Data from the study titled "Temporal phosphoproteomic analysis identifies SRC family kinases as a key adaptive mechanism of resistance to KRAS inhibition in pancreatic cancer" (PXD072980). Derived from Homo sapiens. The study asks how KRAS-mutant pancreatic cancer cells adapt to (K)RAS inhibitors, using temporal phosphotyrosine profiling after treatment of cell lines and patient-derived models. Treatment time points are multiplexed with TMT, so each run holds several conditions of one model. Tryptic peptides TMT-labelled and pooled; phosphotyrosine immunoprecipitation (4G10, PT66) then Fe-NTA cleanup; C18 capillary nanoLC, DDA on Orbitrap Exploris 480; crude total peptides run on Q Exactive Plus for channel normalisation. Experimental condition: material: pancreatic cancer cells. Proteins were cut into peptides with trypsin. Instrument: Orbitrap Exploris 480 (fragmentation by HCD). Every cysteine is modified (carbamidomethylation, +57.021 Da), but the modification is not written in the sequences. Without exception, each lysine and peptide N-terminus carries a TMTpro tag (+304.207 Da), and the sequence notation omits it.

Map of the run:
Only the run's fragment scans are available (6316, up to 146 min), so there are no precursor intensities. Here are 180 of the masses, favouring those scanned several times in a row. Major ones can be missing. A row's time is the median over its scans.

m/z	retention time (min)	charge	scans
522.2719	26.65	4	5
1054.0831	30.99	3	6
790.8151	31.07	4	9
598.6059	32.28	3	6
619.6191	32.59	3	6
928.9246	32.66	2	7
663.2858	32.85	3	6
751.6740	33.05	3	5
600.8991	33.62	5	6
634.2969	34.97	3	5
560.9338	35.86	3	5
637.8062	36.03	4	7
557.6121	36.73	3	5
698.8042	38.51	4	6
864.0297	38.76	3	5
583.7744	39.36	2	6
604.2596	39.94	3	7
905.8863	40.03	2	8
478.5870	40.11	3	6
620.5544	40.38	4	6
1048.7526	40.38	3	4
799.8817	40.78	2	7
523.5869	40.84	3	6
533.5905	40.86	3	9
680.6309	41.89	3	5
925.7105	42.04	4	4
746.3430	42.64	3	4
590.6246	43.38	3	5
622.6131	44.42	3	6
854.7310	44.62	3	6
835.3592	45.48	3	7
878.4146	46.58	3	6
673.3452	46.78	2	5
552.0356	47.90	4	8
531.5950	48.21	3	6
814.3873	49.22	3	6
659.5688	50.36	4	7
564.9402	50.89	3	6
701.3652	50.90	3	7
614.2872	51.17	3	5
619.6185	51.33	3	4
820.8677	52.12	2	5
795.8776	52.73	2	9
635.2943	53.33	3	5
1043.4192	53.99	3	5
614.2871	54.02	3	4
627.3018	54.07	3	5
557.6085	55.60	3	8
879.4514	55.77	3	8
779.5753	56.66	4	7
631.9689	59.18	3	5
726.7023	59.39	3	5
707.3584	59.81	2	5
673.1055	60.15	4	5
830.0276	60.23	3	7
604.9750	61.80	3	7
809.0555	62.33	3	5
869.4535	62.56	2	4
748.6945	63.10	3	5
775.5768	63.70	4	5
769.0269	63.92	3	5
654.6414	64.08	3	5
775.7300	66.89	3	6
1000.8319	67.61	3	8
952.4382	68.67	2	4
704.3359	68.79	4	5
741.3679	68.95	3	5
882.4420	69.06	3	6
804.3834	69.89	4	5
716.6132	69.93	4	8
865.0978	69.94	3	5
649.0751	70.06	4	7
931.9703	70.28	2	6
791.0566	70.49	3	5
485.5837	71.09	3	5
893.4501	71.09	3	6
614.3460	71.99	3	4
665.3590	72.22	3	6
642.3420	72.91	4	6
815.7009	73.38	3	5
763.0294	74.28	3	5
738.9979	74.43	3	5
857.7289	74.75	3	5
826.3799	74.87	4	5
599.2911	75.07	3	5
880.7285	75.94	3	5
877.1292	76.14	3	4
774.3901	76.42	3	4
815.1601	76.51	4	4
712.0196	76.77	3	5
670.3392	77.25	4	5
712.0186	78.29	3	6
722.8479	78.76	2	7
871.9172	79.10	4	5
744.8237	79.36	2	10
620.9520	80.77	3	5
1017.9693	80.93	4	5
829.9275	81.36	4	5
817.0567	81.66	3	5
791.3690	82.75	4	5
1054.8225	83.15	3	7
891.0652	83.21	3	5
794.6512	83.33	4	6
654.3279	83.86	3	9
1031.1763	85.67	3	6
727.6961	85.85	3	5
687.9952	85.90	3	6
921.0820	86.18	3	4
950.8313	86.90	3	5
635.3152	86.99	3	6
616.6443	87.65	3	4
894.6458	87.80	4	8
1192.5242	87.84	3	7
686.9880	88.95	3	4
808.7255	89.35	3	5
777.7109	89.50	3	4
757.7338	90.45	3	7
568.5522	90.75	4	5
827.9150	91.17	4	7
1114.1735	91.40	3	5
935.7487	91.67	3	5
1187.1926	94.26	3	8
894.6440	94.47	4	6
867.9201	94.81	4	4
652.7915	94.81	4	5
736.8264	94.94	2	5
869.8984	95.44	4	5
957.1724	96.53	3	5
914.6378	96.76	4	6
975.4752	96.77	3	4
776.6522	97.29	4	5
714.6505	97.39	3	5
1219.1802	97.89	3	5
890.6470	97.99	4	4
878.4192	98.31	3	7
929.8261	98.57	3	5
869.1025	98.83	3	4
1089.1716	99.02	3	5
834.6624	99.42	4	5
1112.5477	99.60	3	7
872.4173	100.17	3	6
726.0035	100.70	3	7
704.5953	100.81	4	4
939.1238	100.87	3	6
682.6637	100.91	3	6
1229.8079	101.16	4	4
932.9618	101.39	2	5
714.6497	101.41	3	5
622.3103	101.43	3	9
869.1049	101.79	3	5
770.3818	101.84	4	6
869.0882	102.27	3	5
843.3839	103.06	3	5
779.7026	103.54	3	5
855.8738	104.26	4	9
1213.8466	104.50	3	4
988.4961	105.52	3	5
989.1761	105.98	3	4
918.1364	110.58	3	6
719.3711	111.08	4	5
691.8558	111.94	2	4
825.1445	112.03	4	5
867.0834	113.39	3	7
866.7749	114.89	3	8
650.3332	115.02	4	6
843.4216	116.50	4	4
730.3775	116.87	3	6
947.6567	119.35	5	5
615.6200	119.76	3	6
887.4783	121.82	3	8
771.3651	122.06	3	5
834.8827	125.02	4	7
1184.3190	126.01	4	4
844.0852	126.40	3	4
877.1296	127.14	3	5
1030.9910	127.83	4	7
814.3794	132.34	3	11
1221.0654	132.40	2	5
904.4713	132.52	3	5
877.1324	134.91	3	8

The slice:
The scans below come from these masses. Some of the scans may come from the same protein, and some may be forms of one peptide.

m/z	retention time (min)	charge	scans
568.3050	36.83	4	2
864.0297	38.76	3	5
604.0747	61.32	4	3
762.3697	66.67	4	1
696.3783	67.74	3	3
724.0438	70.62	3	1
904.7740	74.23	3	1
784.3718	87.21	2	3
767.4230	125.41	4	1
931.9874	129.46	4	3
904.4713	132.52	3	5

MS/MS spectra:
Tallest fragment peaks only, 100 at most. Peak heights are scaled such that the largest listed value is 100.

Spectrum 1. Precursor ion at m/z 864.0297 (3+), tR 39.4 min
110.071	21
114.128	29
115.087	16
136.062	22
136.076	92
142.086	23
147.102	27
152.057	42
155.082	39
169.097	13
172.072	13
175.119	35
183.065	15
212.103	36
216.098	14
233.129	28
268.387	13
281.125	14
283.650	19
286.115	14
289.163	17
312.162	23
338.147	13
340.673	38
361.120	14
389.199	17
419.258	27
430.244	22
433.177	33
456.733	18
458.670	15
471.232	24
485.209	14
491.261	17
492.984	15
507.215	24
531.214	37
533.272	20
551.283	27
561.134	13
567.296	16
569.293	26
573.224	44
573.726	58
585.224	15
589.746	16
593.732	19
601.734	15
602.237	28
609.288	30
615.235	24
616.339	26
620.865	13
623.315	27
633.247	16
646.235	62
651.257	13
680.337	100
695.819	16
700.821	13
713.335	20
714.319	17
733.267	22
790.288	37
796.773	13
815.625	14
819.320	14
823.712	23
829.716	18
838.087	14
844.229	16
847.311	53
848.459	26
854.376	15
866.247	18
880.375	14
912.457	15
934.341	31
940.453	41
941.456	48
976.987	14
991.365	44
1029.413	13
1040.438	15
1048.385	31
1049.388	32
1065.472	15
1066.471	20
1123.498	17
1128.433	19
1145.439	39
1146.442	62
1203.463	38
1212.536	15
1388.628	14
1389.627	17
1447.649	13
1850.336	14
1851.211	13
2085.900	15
Rank 1: NM[Oxidation]GGPYGGGNYGPGGSGGSGGY[Phospho]GGR - confident
Protein: Heterogeneous nuclear ribonucleoproteins A2/B1 (HNRNPA2B1, P22626)
Peak identities: [(680.337, "b4"), (136.076, "imm(Y)"), (646.235, "y6"), (573.726, "y13^2 13C"), (847.311, "y9"), (941.456, "b6 13C"), (991.365, "y11"), (573.224, "y13^2"), (940.453, "b6"), (1145.439, "y13"), (790.288, "y8"), (212.103, "int(GGP)"), (175.119, "y1"), (1049.388, "y12 13C"), (934.341, "y10"), (1048.385, "y12"), (623.315, "b3"), (419.258, "b1"), (616.339, "b4-CH4SO"), (733.267, "y7"), (289.163, "y3"), (1389.627, "b11 13C"), (912.457, "a6"), (458.670, "y10-H2O^2"), (601.734, "y14^2"), (1388.628, "b11"), (286.115, "int(GGGN)"), (172.072, "int(GGG)")]

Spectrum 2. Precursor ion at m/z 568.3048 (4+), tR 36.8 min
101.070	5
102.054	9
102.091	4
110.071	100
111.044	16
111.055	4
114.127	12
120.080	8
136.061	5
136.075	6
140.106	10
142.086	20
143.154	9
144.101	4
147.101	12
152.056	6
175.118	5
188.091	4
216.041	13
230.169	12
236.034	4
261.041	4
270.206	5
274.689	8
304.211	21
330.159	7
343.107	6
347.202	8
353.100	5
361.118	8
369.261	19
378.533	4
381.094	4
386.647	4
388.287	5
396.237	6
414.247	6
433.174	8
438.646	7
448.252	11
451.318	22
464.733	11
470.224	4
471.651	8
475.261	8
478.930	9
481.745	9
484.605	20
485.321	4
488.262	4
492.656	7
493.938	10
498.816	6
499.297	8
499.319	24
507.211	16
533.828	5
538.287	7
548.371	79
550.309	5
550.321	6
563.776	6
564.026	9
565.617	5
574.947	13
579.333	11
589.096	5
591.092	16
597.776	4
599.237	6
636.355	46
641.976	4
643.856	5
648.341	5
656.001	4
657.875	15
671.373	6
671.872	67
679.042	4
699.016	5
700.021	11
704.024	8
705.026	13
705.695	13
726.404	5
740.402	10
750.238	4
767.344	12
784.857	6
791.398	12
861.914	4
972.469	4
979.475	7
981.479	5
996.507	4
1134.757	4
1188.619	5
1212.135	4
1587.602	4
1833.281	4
Rank 1: KPYCNAHY[Phospho]PK - confident
Protein: LIM and SH3 domain protein 1 (LASP1, Q14847) (or a close relative)
Peak identities: [(110.071, "imm(H)"), (548.371, "y2"), (671.872, "b6^2"), (636.355, "b5^2"), (499.319, "b3^2"), (451.318, "y1"), (369.261, "b1^2"), (216.041, "imm(Y(ph))"), (574.947, "b8^3"), (791.398, "y3"), (767.344, "y9^2"), (464.733, "y4^2"), (579.333, "b4^2"), (493.938, "b7^3"), (740.402, "b7^2"), (274.689, "y2^2"), (136.075, "imm(Y)"), (353.100, "int(HY[Phospho]-CO)"), (381.094, "int(HY[Phospho])"), (861.914, "b8^2")]

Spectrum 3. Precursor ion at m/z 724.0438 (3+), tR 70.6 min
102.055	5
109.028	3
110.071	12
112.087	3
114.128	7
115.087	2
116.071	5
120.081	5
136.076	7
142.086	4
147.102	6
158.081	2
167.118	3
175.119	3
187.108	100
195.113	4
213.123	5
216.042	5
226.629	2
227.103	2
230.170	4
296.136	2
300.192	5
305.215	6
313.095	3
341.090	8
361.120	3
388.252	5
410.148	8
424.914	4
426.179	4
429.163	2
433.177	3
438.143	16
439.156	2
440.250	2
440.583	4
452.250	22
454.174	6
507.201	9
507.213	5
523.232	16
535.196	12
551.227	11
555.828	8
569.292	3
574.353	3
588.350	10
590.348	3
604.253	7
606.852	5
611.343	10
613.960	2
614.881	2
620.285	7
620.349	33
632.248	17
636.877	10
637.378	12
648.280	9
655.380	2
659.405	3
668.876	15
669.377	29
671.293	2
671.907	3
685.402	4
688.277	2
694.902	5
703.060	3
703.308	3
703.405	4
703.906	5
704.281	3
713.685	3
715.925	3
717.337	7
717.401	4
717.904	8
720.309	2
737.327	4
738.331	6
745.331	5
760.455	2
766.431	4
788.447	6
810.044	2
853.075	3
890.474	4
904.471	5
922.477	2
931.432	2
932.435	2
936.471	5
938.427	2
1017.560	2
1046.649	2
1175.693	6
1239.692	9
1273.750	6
Rank 1: M[Oxidation]PEKEPPPPY[Phospho]LPA - confident
Protein: Lysosomal-associated transmembrane protein 4A (LAPTM4A, Q15012)
Peak identities: [(187.108, "y2"), (620.349, "b5^2"), (452.250, "b1"), (632.248, "int(PPPPY[Phospho])"), (438.143, "int(PPY[Phospho])"), (668.876, "b6^2"), (535.196, "int(PPPY[Phospho])"), (551.227, "int(PPY[Phospho]L)"), (611.343, "b5-H2O^2"), (648.280, "int(PPPY[Phospho]L)"), (1239.692, "b5"), (555.828, "b4^2"), (136.076, "imm(Y)"), (1175.693, "b5-CH4SO"), (305.215, "tag ion"), (454.174, "int(PY[Phospho]L)"), (788.447, "int(PEKE)"), (216.042, "imm(Y(ph))"), (300.192, "y3"), (745.331, "int(PPPPY[Phospho]L)"), (102.055, "imm(E)"), (717.401, "b7^2"), (737.327, "y6"), (659.405, "int(PEK)"), (932.435, "y8 13C"), (931.432, "y8"), (1046.649, "b4-CH4SO")]

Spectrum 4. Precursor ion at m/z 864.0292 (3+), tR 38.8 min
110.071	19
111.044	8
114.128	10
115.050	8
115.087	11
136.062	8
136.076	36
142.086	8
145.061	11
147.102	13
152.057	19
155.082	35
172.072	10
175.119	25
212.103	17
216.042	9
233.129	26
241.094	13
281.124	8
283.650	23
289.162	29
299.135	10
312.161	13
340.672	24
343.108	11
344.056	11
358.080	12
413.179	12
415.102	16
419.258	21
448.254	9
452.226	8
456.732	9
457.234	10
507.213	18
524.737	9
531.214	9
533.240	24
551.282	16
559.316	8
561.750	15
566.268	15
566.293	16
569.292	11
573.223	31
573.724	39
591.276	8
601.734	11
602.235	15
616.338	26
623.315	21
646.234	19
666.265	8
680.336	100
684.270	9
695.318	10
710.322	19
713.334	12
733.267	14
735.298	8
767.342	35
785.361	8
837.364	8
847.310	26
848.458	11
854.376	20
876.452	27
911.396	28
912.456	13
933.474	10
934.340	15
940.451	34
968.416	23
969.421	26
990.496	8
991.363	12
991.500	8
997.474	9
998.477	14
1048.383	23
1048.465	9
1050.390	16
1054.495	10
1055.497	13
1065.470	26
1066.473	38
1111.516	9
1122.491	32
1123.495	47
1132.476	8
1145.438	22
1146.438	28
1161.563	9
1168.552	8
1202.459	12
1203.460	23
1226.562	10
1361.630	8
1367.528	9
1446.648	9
Same precursor as scan 1. A modification may sit on another residue here, which would move the fragments between the two sites. Recurring here: scan 1's b1, b3, b4, b6, y1 and y3.
Rank 1: NM[Oxidation]GGPYGGGNY[Phospho]GPGGSGGSGGYGGR - fairly confident; alternatively NM[Oxidation]GGPYGGGNYGPGGSGGSGGY[Phospho]GGR - doubtful
Protein: Heterogeneous nuclear ribonucleoproteins A2/B1 (HNRNPA2B1, P22626)
Peak identities, assuming the first: [(680.336, "b4"), (136.076, "imm(Y)"), (767.342, "y9"), (940.451, "b6"), (1122.491, "y14"), (289.162, "y3"), (911.396, "y11"), (876.452, "b6-CH4SO"), (1065.470, "y13"), (969.421, "y12 13C"), (616.338, "b4-CH4SO"), (175.119, "y1"), (533.240, "y13^2"), (968.416, "y12"), (623.315, "b3"), (419.258, "b1"), (854.376, "y10"), (710.322, "y8"), (212.103, "int(GGP)"), (415.102, "int(GNY[Phospho])"), (566.293, "b2"), (561.750, "y14^2"), (566.268, "y6"), (912.456, "a6"), (1055.497, "b8 13C"), (413.179, "int(PGGSGG)"), (299.135, "int(PGGS)"), (1054.495, "b8"), (172.072, "int(GGG)"), (933.474, "b7-CH4SO"), (997.474, "b7"), (216.042, "imm(Y(ph))"), (1161.563, "b10-CH4SO"), (1111.516, "b9"), (559.316, "b3-CH4SO"), (991.500, "b8-CH4SO 13C"), (452.226, "y4"), (990.496, "b8-CH4SO")]

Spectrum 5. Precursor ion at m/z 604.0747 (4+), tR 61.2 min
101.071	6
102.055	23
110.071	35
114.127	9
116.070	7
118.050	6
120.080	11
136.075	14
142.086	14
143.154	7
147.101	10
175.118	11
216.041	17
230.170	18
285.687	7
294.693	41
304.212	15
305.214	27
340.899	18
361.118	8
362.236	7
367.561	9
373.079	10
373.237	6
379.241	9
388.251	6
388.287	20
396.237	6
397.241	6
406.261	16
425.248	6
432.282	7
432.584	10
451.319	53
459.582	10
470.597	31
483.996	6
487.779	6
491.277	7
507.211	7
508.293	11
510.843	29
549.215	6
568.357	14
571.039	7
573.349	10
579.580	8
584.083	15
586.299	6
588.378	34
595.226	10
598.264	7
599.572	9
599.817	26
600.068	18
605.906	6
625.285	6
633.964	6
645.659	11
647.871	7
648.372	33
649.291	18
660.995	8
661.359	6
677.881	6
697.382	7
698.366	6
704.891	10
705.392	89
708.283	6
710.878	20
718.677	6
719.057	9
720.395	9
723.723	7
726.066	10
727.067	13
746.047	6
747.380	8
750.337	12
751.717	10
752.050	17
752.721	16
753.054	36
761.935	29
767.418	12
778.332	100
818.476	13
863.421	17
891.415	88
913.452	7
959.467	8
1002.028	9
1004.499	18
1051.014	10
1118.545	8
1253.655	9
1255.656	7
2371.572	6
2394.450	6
Rank 1: TY[Phospho]ELLNCDKHK - confident
Protein: Ribosomal RNA small subunit methyltransferase NEP1 (EMG1, Q92979)
Peak identities: [(778.332, "b3"), (705.392, "y6^2"), (891.415, "b4"), (451.319, "y1"), (294.693, "y2^2"), (110.071, "imm(H)"), (588.378, "y2"), (648.372, "y5^2"), (470.597, "y6^3"), (761.935, "y7^2"), (510.843, "y3^2"), (305.214, "tag ion"), (599.817, "prec-NH3^4"), (102.055, "imm(E)"), (340.899, "y3^3"), (1004.499, "b5"), (600.068, "prec-NH3^4 13C"), (649.291, "b2"), (216.041, "imm(Y(ph))"), (863.421, "a4"), (406.261, "b1"), (136.075, "imm(Y)"), (568.357, "y4^2"), (818.476, "y8^2"), (750.337, "a3"), (508.293, "y7^3"), (432.584, "y5^3"), (373.079, "int(Y[Phospho]E)"), (599.572, "prec-H2O^4"), (379.241, "y4^3"), (579.580, "prec-H3PO4^4"), (1118.545, "b6"), (913.452, "b9^2")]

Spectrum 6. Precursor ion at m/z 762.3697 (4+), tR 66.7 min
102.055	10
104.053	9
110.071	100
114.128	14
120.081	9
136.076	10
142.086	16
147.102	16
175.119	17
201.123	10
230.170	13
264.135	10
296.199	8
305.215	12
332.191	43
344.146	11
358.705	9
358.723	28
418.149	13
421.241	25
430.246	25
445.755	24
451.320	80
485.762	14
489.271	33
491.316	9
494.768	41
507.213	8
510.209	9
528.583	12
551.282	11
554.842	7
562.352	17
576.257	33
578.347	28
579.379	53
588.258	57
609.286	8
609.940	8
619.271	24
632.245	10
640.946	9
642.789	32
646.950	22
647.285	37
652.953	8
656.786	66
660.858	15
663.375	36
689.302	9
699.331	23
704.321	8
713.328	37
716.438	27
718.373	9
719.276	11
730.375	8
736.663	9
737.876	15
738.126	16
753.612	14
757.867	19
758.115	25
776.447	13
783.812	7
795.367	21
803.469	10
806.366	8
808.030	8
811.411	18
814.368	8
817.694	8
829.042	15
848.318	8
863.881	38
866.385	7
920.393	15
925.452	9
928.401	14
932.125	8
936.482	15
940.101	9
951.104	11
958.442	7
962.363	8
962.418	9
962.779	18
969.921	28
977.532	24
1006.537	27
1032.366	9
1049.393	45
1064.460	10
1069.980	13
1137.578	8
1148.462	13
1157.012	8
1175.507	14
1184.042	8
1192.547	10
Rank 1: SRDPGY[Phospho]DHLWDETLSSSHQK - confident
Protein: Pleckstrin homology domain-containing family N member 1 (PLEKHN1, Q494U1)
Peak identities: [(110.071, "imm(H)"), (451.320, "y1"), (656.786, "b8^2"), (588.258, "b7^2"), (579.379, "y2"), (332.191, "b3^2"), (863.881, "b11^2"), (713.328, "b9^2"), (663.375, "b3"), (489.271, "y6^2"), (576.257, "b11^3"), (358.723, "y3^2"), (969.921, "b13-H2O^2"), (716.438, "y3"), (758.115, "prec-NH3^4"), (977.532, "y6"), (619.271, "b12^3"), (445.755, "y5^2"), (795.367, "y17^3"), (757.867, "prec-H2O^4"), (811.411, "y11^2"), (562.352, "y2-NH3"), (738.126, "prec-H3PO4^4 13C"), (936.482, "y13^2"), (660.858, "y9^2"), (737.876, "prec-H3PO4^4"), (1175.507, "b7"), (928.401, "b12^2"), (1069.980, "b15-H2O^2"), (305.215, "tag ion"), (201.123, "int(LS)"), (803.469, "y4"), (136.076, "imm(Y)"), (102.055, "imm(E)"), (1192.547, "y17^2"), (718.373, "y10^2"), (1184.042, "y17-NH3^2"), (704.321, "b9-H2O^2"), (806.366, "b10^2"), (1157.012, "b17-H2O^2"), (652.953, "b13^3")]

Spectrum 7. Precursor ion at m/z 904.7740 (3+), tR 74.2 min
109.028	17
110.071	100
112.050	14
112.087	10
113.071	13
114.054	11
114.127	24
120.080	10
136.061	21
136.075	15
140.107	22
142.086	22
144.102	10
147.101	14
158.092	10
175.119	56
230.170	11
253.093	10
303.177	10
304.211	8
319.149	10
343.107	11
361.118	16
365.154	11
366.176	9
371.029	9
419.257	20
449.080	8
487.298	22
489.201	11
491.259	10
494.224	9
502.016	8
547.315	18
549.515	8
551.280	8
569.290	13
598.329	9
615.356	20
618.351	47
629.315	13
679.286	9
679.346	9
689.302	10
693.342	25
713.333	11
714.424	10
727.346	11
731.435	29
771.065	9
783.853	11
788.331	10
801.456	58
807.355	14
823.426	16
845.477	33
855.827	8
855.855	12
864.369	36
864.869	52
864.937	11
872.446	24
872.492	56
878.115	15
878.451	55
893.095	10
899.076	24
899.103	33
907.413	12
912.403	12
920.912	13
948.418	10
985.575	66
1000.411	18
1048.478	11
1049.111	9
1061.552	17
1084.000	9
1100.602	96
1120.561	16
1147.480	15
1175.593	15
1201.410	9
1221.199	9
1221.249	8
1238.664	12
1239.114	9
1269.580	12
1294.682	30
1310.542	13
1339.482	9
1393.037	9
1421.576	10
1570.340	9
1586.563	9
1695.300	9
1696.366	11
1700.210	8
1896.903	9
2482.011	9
Rank 1: NQALNTDNY[Phospho]GHDLASVQALQR - confident
Protein: Spectrin alpha chain, non-erythrocytic 1 (SPTAN1, Q13813)
Peak identities: [(110.071, "imm(H)"), (1100.602, "y10"), (985.575, "y9"), (801.456, "y7"), (872.492, "y8"), (175.119, "y1"), (864.869, "b12^2 13C"), (618.351, "b3"), (864.369, "b12^2"), (899.103, "prec-NH3^3"), (845.477, "b5"), (1294.682, "y12"), (731.435, "b4"), (487.298, "y4"), (615.356, "y5"), (419.257, "b1"), (547.315, "b2"), (1061.552, "b7"), (136.075, "imm(Y)"), (1175.593, "b8"), (920.912, "b13^2"), (912.403, "b13-NH3^2"), (855.855, "b12-NH3^2"), (714.424, "y6"), (112.087, "imm(R-NH3)"), (253.093, "int(HD)"), (158.092, "y1-NH3"), (303.177, "y2"), (598.329, "y5-NH3"), (366.176, "int(HDL)")]

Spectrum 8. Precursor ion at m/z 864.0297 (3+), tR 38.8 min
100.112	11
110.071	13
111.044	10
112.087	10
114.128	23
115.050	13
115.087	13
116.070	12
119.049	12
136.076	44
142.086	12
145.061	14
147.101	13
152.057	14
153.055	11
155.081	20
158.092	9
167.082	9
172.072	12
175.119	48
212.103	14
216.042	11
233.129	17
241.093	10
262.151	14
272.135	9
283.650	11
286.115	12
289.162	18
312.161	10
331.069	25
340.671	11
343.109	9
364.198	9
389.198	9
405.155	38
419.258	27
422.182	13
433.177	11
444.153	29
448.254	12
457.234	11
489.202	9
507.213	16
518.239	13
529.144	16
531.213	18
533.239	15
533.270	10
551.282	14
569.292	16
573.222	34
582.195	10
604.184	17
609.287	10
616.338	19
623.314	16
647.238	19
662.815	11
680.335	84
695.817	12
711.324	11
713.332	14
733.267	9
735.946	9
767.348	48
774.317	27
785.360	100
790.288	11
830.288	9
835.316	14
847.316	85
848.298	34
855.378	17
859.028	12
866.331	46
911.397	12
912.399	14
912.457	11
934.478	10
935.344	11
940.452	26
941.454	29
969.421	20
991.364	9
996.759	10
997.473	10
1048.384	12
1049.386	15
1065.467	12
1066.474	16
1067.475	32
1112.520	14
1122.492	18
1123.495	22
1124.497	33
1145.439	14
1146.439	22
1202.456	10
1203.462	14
The same precursor as scan 1. Shared peaks include that scan's y3, y7, y8, y9, y11, y12, y13 and y13^2.
Rank 1: NM[Oxidation]GGPYGGGNYGPGGSGGSGGY[Phospho]GGR - confident
Protein: Heterogeneous nuclear ribonucleoproteins A2/B1 (HNRNPA2B1, P22626)
Peak identities: [(847.316, "y9"), (680.335, "b4"), (175.119, "y1"), (136.076, "imm(Y)"), (573.222, "y13^2"), (941.454, "b6 13C"), (419.258, "b1"), (940.452, "b6"), (616.338, "b4-CH4SO"), (289.162, "y3"), (623.314, "b3"), (212.103, "int(GGP)"), (1203.462, "y14 13C"), (1145.439, "y13"), (286.115, "int(GGGN)"), (172.072, "int(GGG)"), (1048.384, "y12"), (912.457, "a6"), (216.042, "imm(Y(ph))"), (790.288, "y8"), (112.087, "imm(R-NH3)"), (997.473, "b7"), (1202.456, "y14"), (830.288, "y9-NH3"), (733.267, "y7"), (272.135, "y3-NH3"), (991.364, "y11"), (158.092, "y1-NH3")]

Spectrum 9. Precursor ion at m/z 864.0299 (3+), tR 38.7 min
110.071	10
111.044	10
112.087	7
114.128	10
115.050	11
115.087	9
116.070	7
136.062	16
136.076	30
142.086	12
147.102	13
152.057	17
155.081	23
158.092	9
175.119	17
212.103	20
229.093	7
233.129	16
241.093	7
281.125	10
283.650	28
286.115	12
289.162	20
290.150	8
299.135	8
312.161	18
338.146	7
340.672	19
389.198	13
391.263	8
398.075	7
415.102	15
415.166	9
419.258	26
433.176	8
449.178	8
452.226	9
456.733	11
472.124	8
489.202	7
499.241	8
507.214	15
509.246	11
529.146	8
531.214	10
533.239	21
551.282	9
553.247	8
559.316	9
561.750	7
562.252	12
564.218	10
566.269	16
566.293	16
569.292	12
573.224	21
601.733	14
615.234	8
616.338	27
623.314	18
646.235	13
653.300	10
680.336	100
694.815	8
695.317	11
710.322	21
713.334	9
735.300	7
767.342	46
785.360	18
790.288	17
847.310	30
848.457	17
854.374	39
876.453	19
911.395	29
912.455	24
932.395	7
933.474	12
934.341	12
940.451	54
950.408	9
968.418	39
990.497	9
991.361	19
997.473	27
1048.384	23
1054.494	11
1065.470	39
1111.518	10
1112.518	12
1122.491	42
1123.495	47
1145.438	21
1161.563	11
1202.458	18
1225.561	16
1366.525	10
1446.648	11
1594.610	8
The same precursor as scan 1. A modification may sit on another residue here, which would move the fragments between the two sites. Recurring here: that scan's b1, b3, b4, b6, y1 and y3.
Rank 1: NM[Oxidation]GGPYGGGNY[Phospho]GPGGSGGSGGYGGR - confident
Protein: Heterogeneous nuclear ribonucleoproteins A2/B1 (HNRNPA2B1, P22626)
Peak identities: [(680.336, "b4"), (940.451, "b6"), (1123.495, "y14 13C"), (767.342, "y9"), (1122.491, "y14"), (854.374, "y10"), (968.418, "y12"), (1065.470, "y13"), (136.076, "imm(Y)"), (911.395, "y11"), (616.338, "b4-CH4SO"), (997.473, "b7"), (419.258, "b1"), (912.455, "a6"), (155.081, "int(GP)"), (533.239, "y13^2"), (710.322, "y8"), (289.162, "y3"), (212.103, "int(GGP)"), (876.453, "b6-CH4SO"), (623.314, "b3"), (175.119, "y1"), (566.269, "y6"), (566.293, "b2"), (1225.561, "b10"), (415.102, "int(GNY[Phospho])"), (1112.518, "b9 13C"), (933.474, "b7-CH4SO"), (286.115, "int(GGGN)"), (1054.494, "b8"), (115.050, "int(GG)"), (509.246, "y5"), (1161.563, "b10-CH4SO"), (653.300, "y7"), (1111.518, "b9"), (452.226, "y4"), (158.092, "y1-NH3"), (990.497, "b8-CH4SO"), (559.316, "b3-CH4SO"), (950.408, "y12-H2O"), (472.124, "int(GGNY[Phospho])"), (299.135, "int(PGGS)"), (391.263, "a1"), (112.087, "imm(R-NH3)"), (561.750, "y14^2"), (229.093, "int(GGN)")]

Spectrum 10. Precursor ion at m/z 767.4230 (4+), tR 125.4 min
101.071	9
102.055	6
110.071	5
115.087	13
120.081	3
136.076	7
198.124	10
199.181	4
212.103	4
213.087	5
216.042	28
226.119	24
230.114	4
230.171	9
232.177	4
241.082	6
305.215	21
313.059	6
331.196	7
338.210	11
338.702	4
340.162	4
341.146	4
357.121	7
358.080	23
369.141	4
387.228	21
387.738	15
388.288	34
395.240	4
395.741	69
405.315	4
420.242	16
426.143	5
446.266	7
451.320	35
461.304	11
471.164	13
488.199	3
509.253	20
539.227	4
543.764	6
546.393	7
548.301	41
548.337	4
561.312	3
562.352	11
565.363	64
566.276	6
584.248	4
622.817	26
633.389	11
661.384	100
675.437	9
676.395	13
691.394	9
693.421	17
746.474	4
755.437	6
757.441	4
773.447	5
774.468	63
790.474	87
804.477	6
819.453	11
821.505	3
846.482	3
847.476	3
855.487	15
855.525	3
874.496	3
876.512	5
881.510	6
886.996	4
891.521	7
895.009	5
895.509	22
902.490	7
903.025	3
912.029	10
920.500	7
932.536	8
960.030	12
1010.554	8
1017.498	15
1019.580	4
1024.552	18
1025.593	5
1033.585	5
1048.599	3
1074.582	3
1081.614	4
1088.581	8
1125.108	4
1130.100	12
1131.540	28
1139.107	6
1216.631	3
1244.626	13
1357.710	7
Rank 1: DQLIY[Phospho]NLLKEEQTPQNK - confident
Protein: L-lactate dehydrogenase A chain (LDHA, P00338)
Peak identities: [(661.384, "b3"), (790.474, "y4"), (395.741, "y4^2"), (565.363, "y2"), (774.468, "b4"), (548.301, "b2"), (451.320, "y1"), (216.042, "imm(Y(ph))"), (1131.540, "b6"), (226.119, "int(PQ)"), (358.080, "int(Y[Phospho]N)"), (895.509, "b9^2"), (387.228, "y4-NH3^2"), (305.215, "tag ion"), (1024.552, "b11^2"), (693.421, "y3"), (420.242, "b1"), (855.487, "y9^2"), (1017.498, "b5"), (676.395, "y3-NH3"), (471.164, "int(IY[Phospho]N)"), (1244.626, "b7"), (960.030, "b10^2"), (1130.100, "b13-H2O^2"), (819.453, "int(KEEQ)"), (633.389, "a3"), (562.352, "int(KE)"), (198.124, "int(PQ-CO)"), (912.029, "y10^2"), (691.394, "int(KEE)"), (101.071, "imm(Q)"), (675.437, "int(LKE)"), (1088.581, "b12^2"), (446.266, "y5^2"), (1357.710, "b8"), (357.121, "int(IY[Phospho])"), (546.393, "int(LK)"), (891.521, "y5"), (136.076, "imm(Y)"), (102.055, "imm(E)"), (1139.107, "b13^2"), (804.477, "int(LKEE)"), (773.447, "y4-NH3"), (1025.593, "y12^2"), (548.337, "y2-NH3"), (230.114, "int(QT)"), (212.103, "int(QT-H2O)"), (757.441, "b4-NH3"), (1019.580, "y6"), (338.702, "y3-NH3^2"), (584.248, "int(LIY[Phospho]N)"), (746.474, "a4"), (340.162, "int(PQN)"), (886.996, "b9-NH3^2"), (874.496, "y5-NH3"), (903.025, "y10-H2O^2"), (488.199, "int(EEQT)"), (846.482, "y9-H2O^2"), (1216.631, "a7")]

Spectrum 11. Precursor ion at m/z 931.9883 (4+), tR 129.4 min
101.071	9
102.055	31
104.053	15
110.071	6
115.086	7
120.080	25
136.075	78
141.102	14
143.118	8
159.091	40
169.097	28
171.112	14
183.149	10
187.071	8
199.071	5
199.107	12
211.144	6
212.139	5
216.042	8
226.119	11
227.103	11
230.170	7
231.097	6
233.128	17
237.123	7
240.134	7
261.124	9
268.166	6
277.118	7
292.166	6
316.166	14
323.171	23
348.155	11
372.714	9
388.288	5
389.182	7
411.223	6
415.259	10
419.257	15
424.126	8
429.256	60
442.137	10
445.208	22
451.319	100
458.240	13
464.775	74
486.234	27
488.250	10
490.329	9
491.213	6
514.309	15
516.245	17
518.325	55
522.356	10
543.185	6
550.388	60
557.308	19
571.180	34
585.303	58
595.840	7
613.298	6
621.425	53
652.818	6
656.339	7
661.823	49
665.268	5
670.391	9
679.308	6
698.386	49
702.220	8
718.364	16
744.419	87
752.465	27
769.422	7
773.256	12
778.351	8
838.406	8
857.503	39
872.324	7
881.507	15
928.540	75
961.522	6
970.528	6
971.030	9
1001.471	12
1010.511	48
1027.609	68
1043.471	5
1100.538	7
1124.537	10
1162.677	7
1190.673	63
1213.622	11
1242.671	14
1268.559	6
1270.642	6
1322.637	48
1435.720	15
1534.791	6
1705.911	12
Rank 1: NVPEIAVYPAFEAPPQYVLPTY[Phospho]EMAVK - confident
Protein: Lysosomal-associated transmembrane protein 4A (LAPTM4A, Q15012)
Peak identities: [(451.319, "y1"), (744.419, "b4"), (136.075, "imm(Y)"), (928.540, "b6"), (1027.609, "b7"), (1190.673, "b8"), (550.388, "y2"), (585.303, "int(PPQYV)"), (518.325, "b2"), (621.425, "y3"), (698.386, "int(PPQYVL)"), (661.823, "y8^2"), (1010.511, "y14^2"), (1322.637, "y8"), (857.503, "b5"), (571.180, "int(PTY[Phospho]E)"), (102.055, "imm(E)"), (169.097, "int(PA)"), (486.234, "int(PPQY)"), (752.465, "y4"), (120.080, "imm(F)"), (323.171, "int(PPQ)"), (445.208, "int(PAFE)"), (233.128, "int(YP-CO)"), (516.245, "int(PAFEA)"), (718.364, "y9^2"), (104.053, "imm(M)"), (1435.720, "y9"), (881.507, "y5"), (419.257, "b1"), (171.112, "int(AV)"), (141.102, "int(PA-CO)"), (316.166, "int(PAF)"), (199.107, "int(PT)"), (773.256, "int(PTY[Phospho]EMA)"), (1705.911, "b13"), (227.103, "int(PE)"), (226.119, "int(PQ)"), (348.155, "int(AFE)"), (488.250, "int(PQYV)"), (442.137, "int(PTY[Phospho])"), (1124.537, "y6"), (183.149, "int(LP-CO)"), (261.124, "int(YP)"), (101.071, "imm(Q)"), (490.329, "a2"), (424.126, "int(PTY[Phospho]-H2O)"), (216.042, "imm(Y(ph))"), (702.220, "int(PTY[Phospho]EM)"), (143.118, "int(AV-CO)"), (389.182, "int(PQY)"), (277.118, "int(FE)"), (1162.677, "a8"), (211.144, "int(LP)"), (411.223, "int(PEIA)"), (1534.791, "y10"), (613.298, "y7^2"), (652.818, "y8-H2O^2")]

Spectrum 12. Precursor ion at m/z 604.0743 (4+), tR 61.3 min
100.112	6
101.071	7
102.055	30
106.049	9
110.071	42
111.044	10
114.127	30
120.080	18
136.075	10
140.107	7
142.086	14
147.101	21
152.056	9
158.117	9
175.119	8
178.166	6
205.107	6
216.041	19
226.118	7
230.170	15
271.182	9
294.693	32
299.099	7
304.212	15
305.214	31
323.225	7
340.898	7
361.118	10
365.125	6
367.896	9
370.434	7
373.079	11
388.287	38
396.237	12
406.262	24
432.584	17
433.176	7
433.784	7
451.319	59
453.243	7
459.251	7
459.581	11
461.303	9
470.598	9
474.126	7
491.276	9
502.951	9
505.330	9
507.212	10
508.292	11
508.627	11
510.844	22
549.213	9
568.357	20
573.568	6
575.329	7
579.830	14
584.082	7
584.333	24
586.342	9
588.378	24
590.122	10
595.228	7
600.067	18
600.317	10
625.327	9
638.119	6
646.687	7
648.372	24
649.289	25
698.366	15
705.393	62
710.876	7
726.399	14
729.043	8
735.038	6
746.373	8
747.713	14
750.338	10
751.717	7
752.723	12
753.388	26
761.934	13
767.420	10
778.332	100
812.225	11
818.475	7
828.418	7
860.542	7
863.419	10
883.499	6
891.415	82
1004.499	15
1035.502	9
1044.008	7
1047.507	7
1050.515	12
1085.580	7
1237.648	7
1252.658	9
Same precursor as scan 5 and at about the same time. The peaks in common include that scan's y4^2, y5^2, y5^3, y6^2, y6^3, y7^2, y7^3 and y8^2.
Rank 1: TY[Phospho]ELLNCDKHK - confident
Protein: Ribosomal RNA small subunit methyltransferase NEP1 (EMG1, Q92979)
Peak identities: [(778.332, "b3"), (891.415, "b4"), (705.393, "y6^2"), (451.319, "y1"), (110.071, "imm(H)"), (294.693, "y2^2"), (305.214, "tag ion"), (102.055, "imm(E)"), (649.289, "b2"), (648.372, "y5^2"), (406.262, "b1"), (588.378, "y2"), (510.844, "y3^2"), (568.357, "y4^2"), (216.041, "imm(Y(ph))"), (432.584, "y5^3"), (1004.499, "b5"), (761.934, "y7^2"), (508.627, "y7^3 13C"), (373.079, "int(Y[Phospho]E)"), (508.292, "y7^3"), (863.419, "a4"), (136.075, "imm(Y)"), (750.338, "a3"), (470.598, "y6^3"), (340.898, "y3^3"), (818.475, "y8^2")]

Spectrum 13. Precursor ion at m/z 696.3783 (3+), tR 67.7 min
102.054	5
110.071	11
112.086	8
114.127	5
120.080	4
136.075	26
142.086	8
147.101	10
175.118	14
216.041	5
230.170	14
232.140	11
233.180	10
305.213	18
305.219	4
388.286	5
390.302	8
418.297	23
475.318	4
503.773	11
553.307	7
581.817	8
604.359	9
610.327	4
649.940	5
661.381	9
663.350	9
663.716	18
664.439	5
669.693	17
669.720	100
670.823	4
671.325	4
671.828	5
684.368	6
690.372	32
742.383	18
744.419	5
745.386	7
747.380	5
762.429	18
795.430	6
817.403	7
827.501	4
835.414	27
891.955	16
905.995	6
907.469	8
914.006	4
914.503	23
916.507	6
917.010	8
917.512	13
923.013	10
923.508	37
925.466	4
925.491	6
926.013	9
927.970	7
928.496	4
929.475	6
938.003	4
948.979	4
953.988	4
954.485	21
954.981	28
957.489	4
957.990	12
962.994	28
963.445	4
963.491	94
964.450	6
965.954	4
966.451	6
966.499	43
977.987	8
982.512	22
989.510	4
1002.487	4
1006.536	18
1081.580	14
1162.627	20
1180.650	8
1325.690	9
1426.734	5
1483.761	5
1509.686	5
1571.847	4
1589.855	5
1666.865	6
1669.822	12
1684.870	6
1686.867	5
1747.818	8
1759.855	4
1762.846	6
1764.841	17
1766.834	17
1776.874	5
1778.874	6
Rank 1: IGEGTYGVVY[Phospho]KGR - confident
Protein: Cyclin-dependent kinase 1 (CDK1, P06493)
Peak identities: [(690.372, "prec-H2O^3"), (835.414, "y12^2"), (136.075, "imm(Y)"), (418.297, "b1"), (982.512, "b7"), (1162.627, "y7"), (742.383, "y10^2"), (762.429, "b5"), (1006.536, "y5"), (305.213, "tag ion"), (663.716, "prec-H3PO4^3"), (1081.580, "b8"), (175.118, "y1"), (1669.822, "y12"), (232.140, "y2"), (503.773, "y5^2"), (604.359, "b3"), (1325.690, "y8"), (661.381, "b4"), (663.350, "y8^2"), (390.302, "a1"), (907.469, "y4"), (581.817, "y7^2"), (1180.650, "b9"), (112.086, "imm(R-NH3)"), (553.307, "y6^2"), (925.491, "b6"), (1483.761, "y10"), (664.439, "y3"), (102.054, "imm(E)"), (1426.734, "y9"), (216.041, "imm(Y(ph))"), (744.419, "b5-H2O"), (989.510, "y5-NH3"), (928.496, "b11^2"), (475.318, "b2")]

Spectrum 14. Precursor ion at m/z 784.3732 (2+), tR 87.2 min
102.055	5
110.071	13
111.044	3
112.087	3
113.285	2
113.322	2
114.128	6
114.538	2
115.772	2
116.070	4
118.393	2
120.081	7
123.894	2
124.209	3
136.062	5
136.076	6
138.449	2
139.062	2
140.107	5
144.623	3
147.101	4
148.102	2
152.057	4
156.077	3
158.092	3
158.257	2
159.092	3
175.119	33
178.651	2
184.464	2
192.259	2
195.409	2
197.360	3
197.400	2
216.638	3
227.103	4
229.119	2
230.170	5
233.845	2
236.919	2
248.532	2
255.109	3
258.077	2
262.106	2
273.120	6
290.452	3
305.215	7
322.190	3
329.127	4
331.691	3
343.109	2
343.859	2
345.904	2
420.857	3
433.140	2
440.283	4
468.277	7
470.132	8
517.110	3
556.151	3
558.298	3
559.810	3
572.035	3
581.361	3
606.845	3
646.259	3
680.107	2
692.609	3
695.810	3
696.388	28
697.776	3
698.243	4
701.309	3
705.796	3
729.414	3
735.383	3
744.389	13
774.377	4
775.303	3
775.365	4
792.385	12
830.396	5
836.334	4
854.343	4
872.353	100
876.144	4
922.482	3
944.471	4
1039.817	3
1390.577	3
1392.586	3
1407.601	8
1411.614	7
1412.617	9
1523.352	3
Rank 1: YLDPEY[Phospho]IDR - confident
Protein: Dynactin subunit 3 (DCTN3, O75935)
Peak identities: [(872.353, "y6"), (175.119, "y1"), (696.388, "b3"), (470.132, "int(PEY[Phospho])"), (468.277, "b1"), (305.215, "tag ion"), (273.120, "y2-NH3"), (136.076, "imm(Y)"), (102.055, "imm(E)"), (698.243, "int(PEY[Phospho]ID)"), (775.365, "prec-H2O^2"), (854.343, "y6-H2O"), (440.283, "a1"), (227.103, "int(PE)"), (158.092, "y1-NH3"), (581.361, "b2"), (922.482, "b5"), (112.087, "imm(R-NH3)"), (735.383, "prec-H3PO4^2"), (775.303, "y5"), (646.259, "y4"), (229.119, "int(LD)")]

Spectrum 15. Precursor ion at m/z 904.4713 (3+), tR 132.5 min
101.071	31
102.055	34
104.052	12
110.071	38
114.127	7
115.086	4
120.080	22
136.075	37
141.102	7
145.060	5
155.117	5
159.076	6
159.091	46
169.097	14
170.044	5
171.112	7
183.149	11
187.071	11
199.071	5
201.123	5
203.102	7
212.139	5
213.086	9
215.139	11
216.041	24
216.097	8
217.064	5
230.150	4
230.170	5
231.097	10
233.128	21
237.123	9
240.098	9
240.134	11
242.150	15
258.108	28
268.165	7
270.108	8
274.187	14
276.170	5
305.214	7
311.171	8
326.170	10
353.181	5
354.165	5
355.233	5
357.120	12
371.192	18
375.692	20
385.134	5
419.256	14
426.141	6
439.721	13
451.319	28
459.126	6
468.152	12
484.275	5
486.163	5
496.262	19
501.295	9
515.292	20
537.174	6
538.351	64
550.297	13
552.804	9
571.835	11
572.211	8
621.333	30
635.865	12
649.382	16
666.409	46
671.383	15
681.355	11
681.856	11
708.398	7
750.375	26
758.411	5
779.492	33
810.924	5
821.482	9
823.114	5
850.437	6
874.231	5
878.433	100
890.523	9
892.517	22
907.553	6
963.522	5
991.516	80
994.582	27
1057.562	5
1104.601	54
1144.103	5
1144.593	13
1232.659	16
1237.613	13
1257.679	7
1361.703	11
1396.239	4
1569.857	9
Rank 1: NMAEQIIQEIY[Phospho]SQIQSK - confident
Protein: Transketolase (TKT, P29401)
Peak identities: [(878.433, "b5"), (991.516, "b6"), (538.351, "y2"), (1104.601, "b7"), (666.409, "y3"), (136.075, "imm(Y)"), (102.055, "imm(E)"), (779.492, "y4"), (101.071, "imm(Q)"), (621.333, "b3"), (451.319, "y1"), (258.108, "int(EQ)"), (994.582, "y6"), (750.375, "b4"), (216.041, "imm(Y(ph))"), (371.192, "int(EQI)"), (1232.659, "b8"), (649.382, "y3-NH3"), (242.150, "int(QI)"), (419.256, "b1"), (550.297, "b2"), (1237.613, "y7"), (357.120, "int(IY[Phospho])"), (104.052, "imm(M)"), (468.152, "int(EIY[Phospho]-H2O)"), (1361.703, "b9"), (240.098, "int(EQ-H2O)"), (890.523, "y5-NH3"), (572.211, "int(IY[Phospho]SQ)"), (216.097, "int(SQ)"), (305.214, "tag ion"), (459.126, "int(Y[Phospho]SQ)"), (907.553, "y5"), (850.437, "a5"), (484.275, "int(EQII)"), (486.163, "int(EIY[Phospho])"), (353.181, "int(EQI-H2O)"), (355.233, "int(QII)"), (963.522, "a6")]

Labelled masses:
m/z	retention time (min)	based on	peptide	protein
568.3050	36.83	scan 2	KPYCNAHY[Phospho]PK	LASP1 (or a close relative)
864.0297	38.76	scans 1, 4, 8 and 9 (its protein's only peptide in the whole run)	NM[Oxidation]GGPYGGGNYGPGGSGGSGGY[Phospho]GGR	HNRNPA2B1 (rests on one peptide)
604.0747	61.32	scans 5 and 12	TY[Phospho]ELLNCDKHK	EMG1
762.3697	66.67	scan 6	SRDPGY[Phospho]DHLWDETLSSSHQK	PLEKHN1
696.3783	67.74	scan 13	IGEGTYGVVY[Phospho]KGR	CDK1
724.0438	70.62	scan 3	M[Oxidation]PEKEPPPPY[Phospho]LPA	LAPTM4A
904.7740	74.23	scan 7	NQALNTDNY[Phospho]GHDLASVQALQR	SPTAN1
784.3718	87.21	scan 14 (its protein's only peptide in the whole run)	YLDPEY[Phospho]IDR	DCTN3 (rests on one peptide)
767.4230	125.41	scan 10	DQLIY[Phospho]NLLKEEQTPQNK	LDHA
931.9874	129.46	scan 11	NVPEIAVYPAFEAPPQYVLPTY[Phospho]EMAVK	LAPTM4A
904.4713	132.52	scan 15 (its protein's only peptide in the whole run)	NMAEQIIQEIY[Phospho]SQIQSK	TKT (rests on one peptide)

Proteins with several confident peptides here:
- Scans 3 and 11: 2 peptides of Lysosomal-associated transmembrane protein 4A (LAPTM4A, Q15012). These scans cover residues 194-233 of its 233 residues.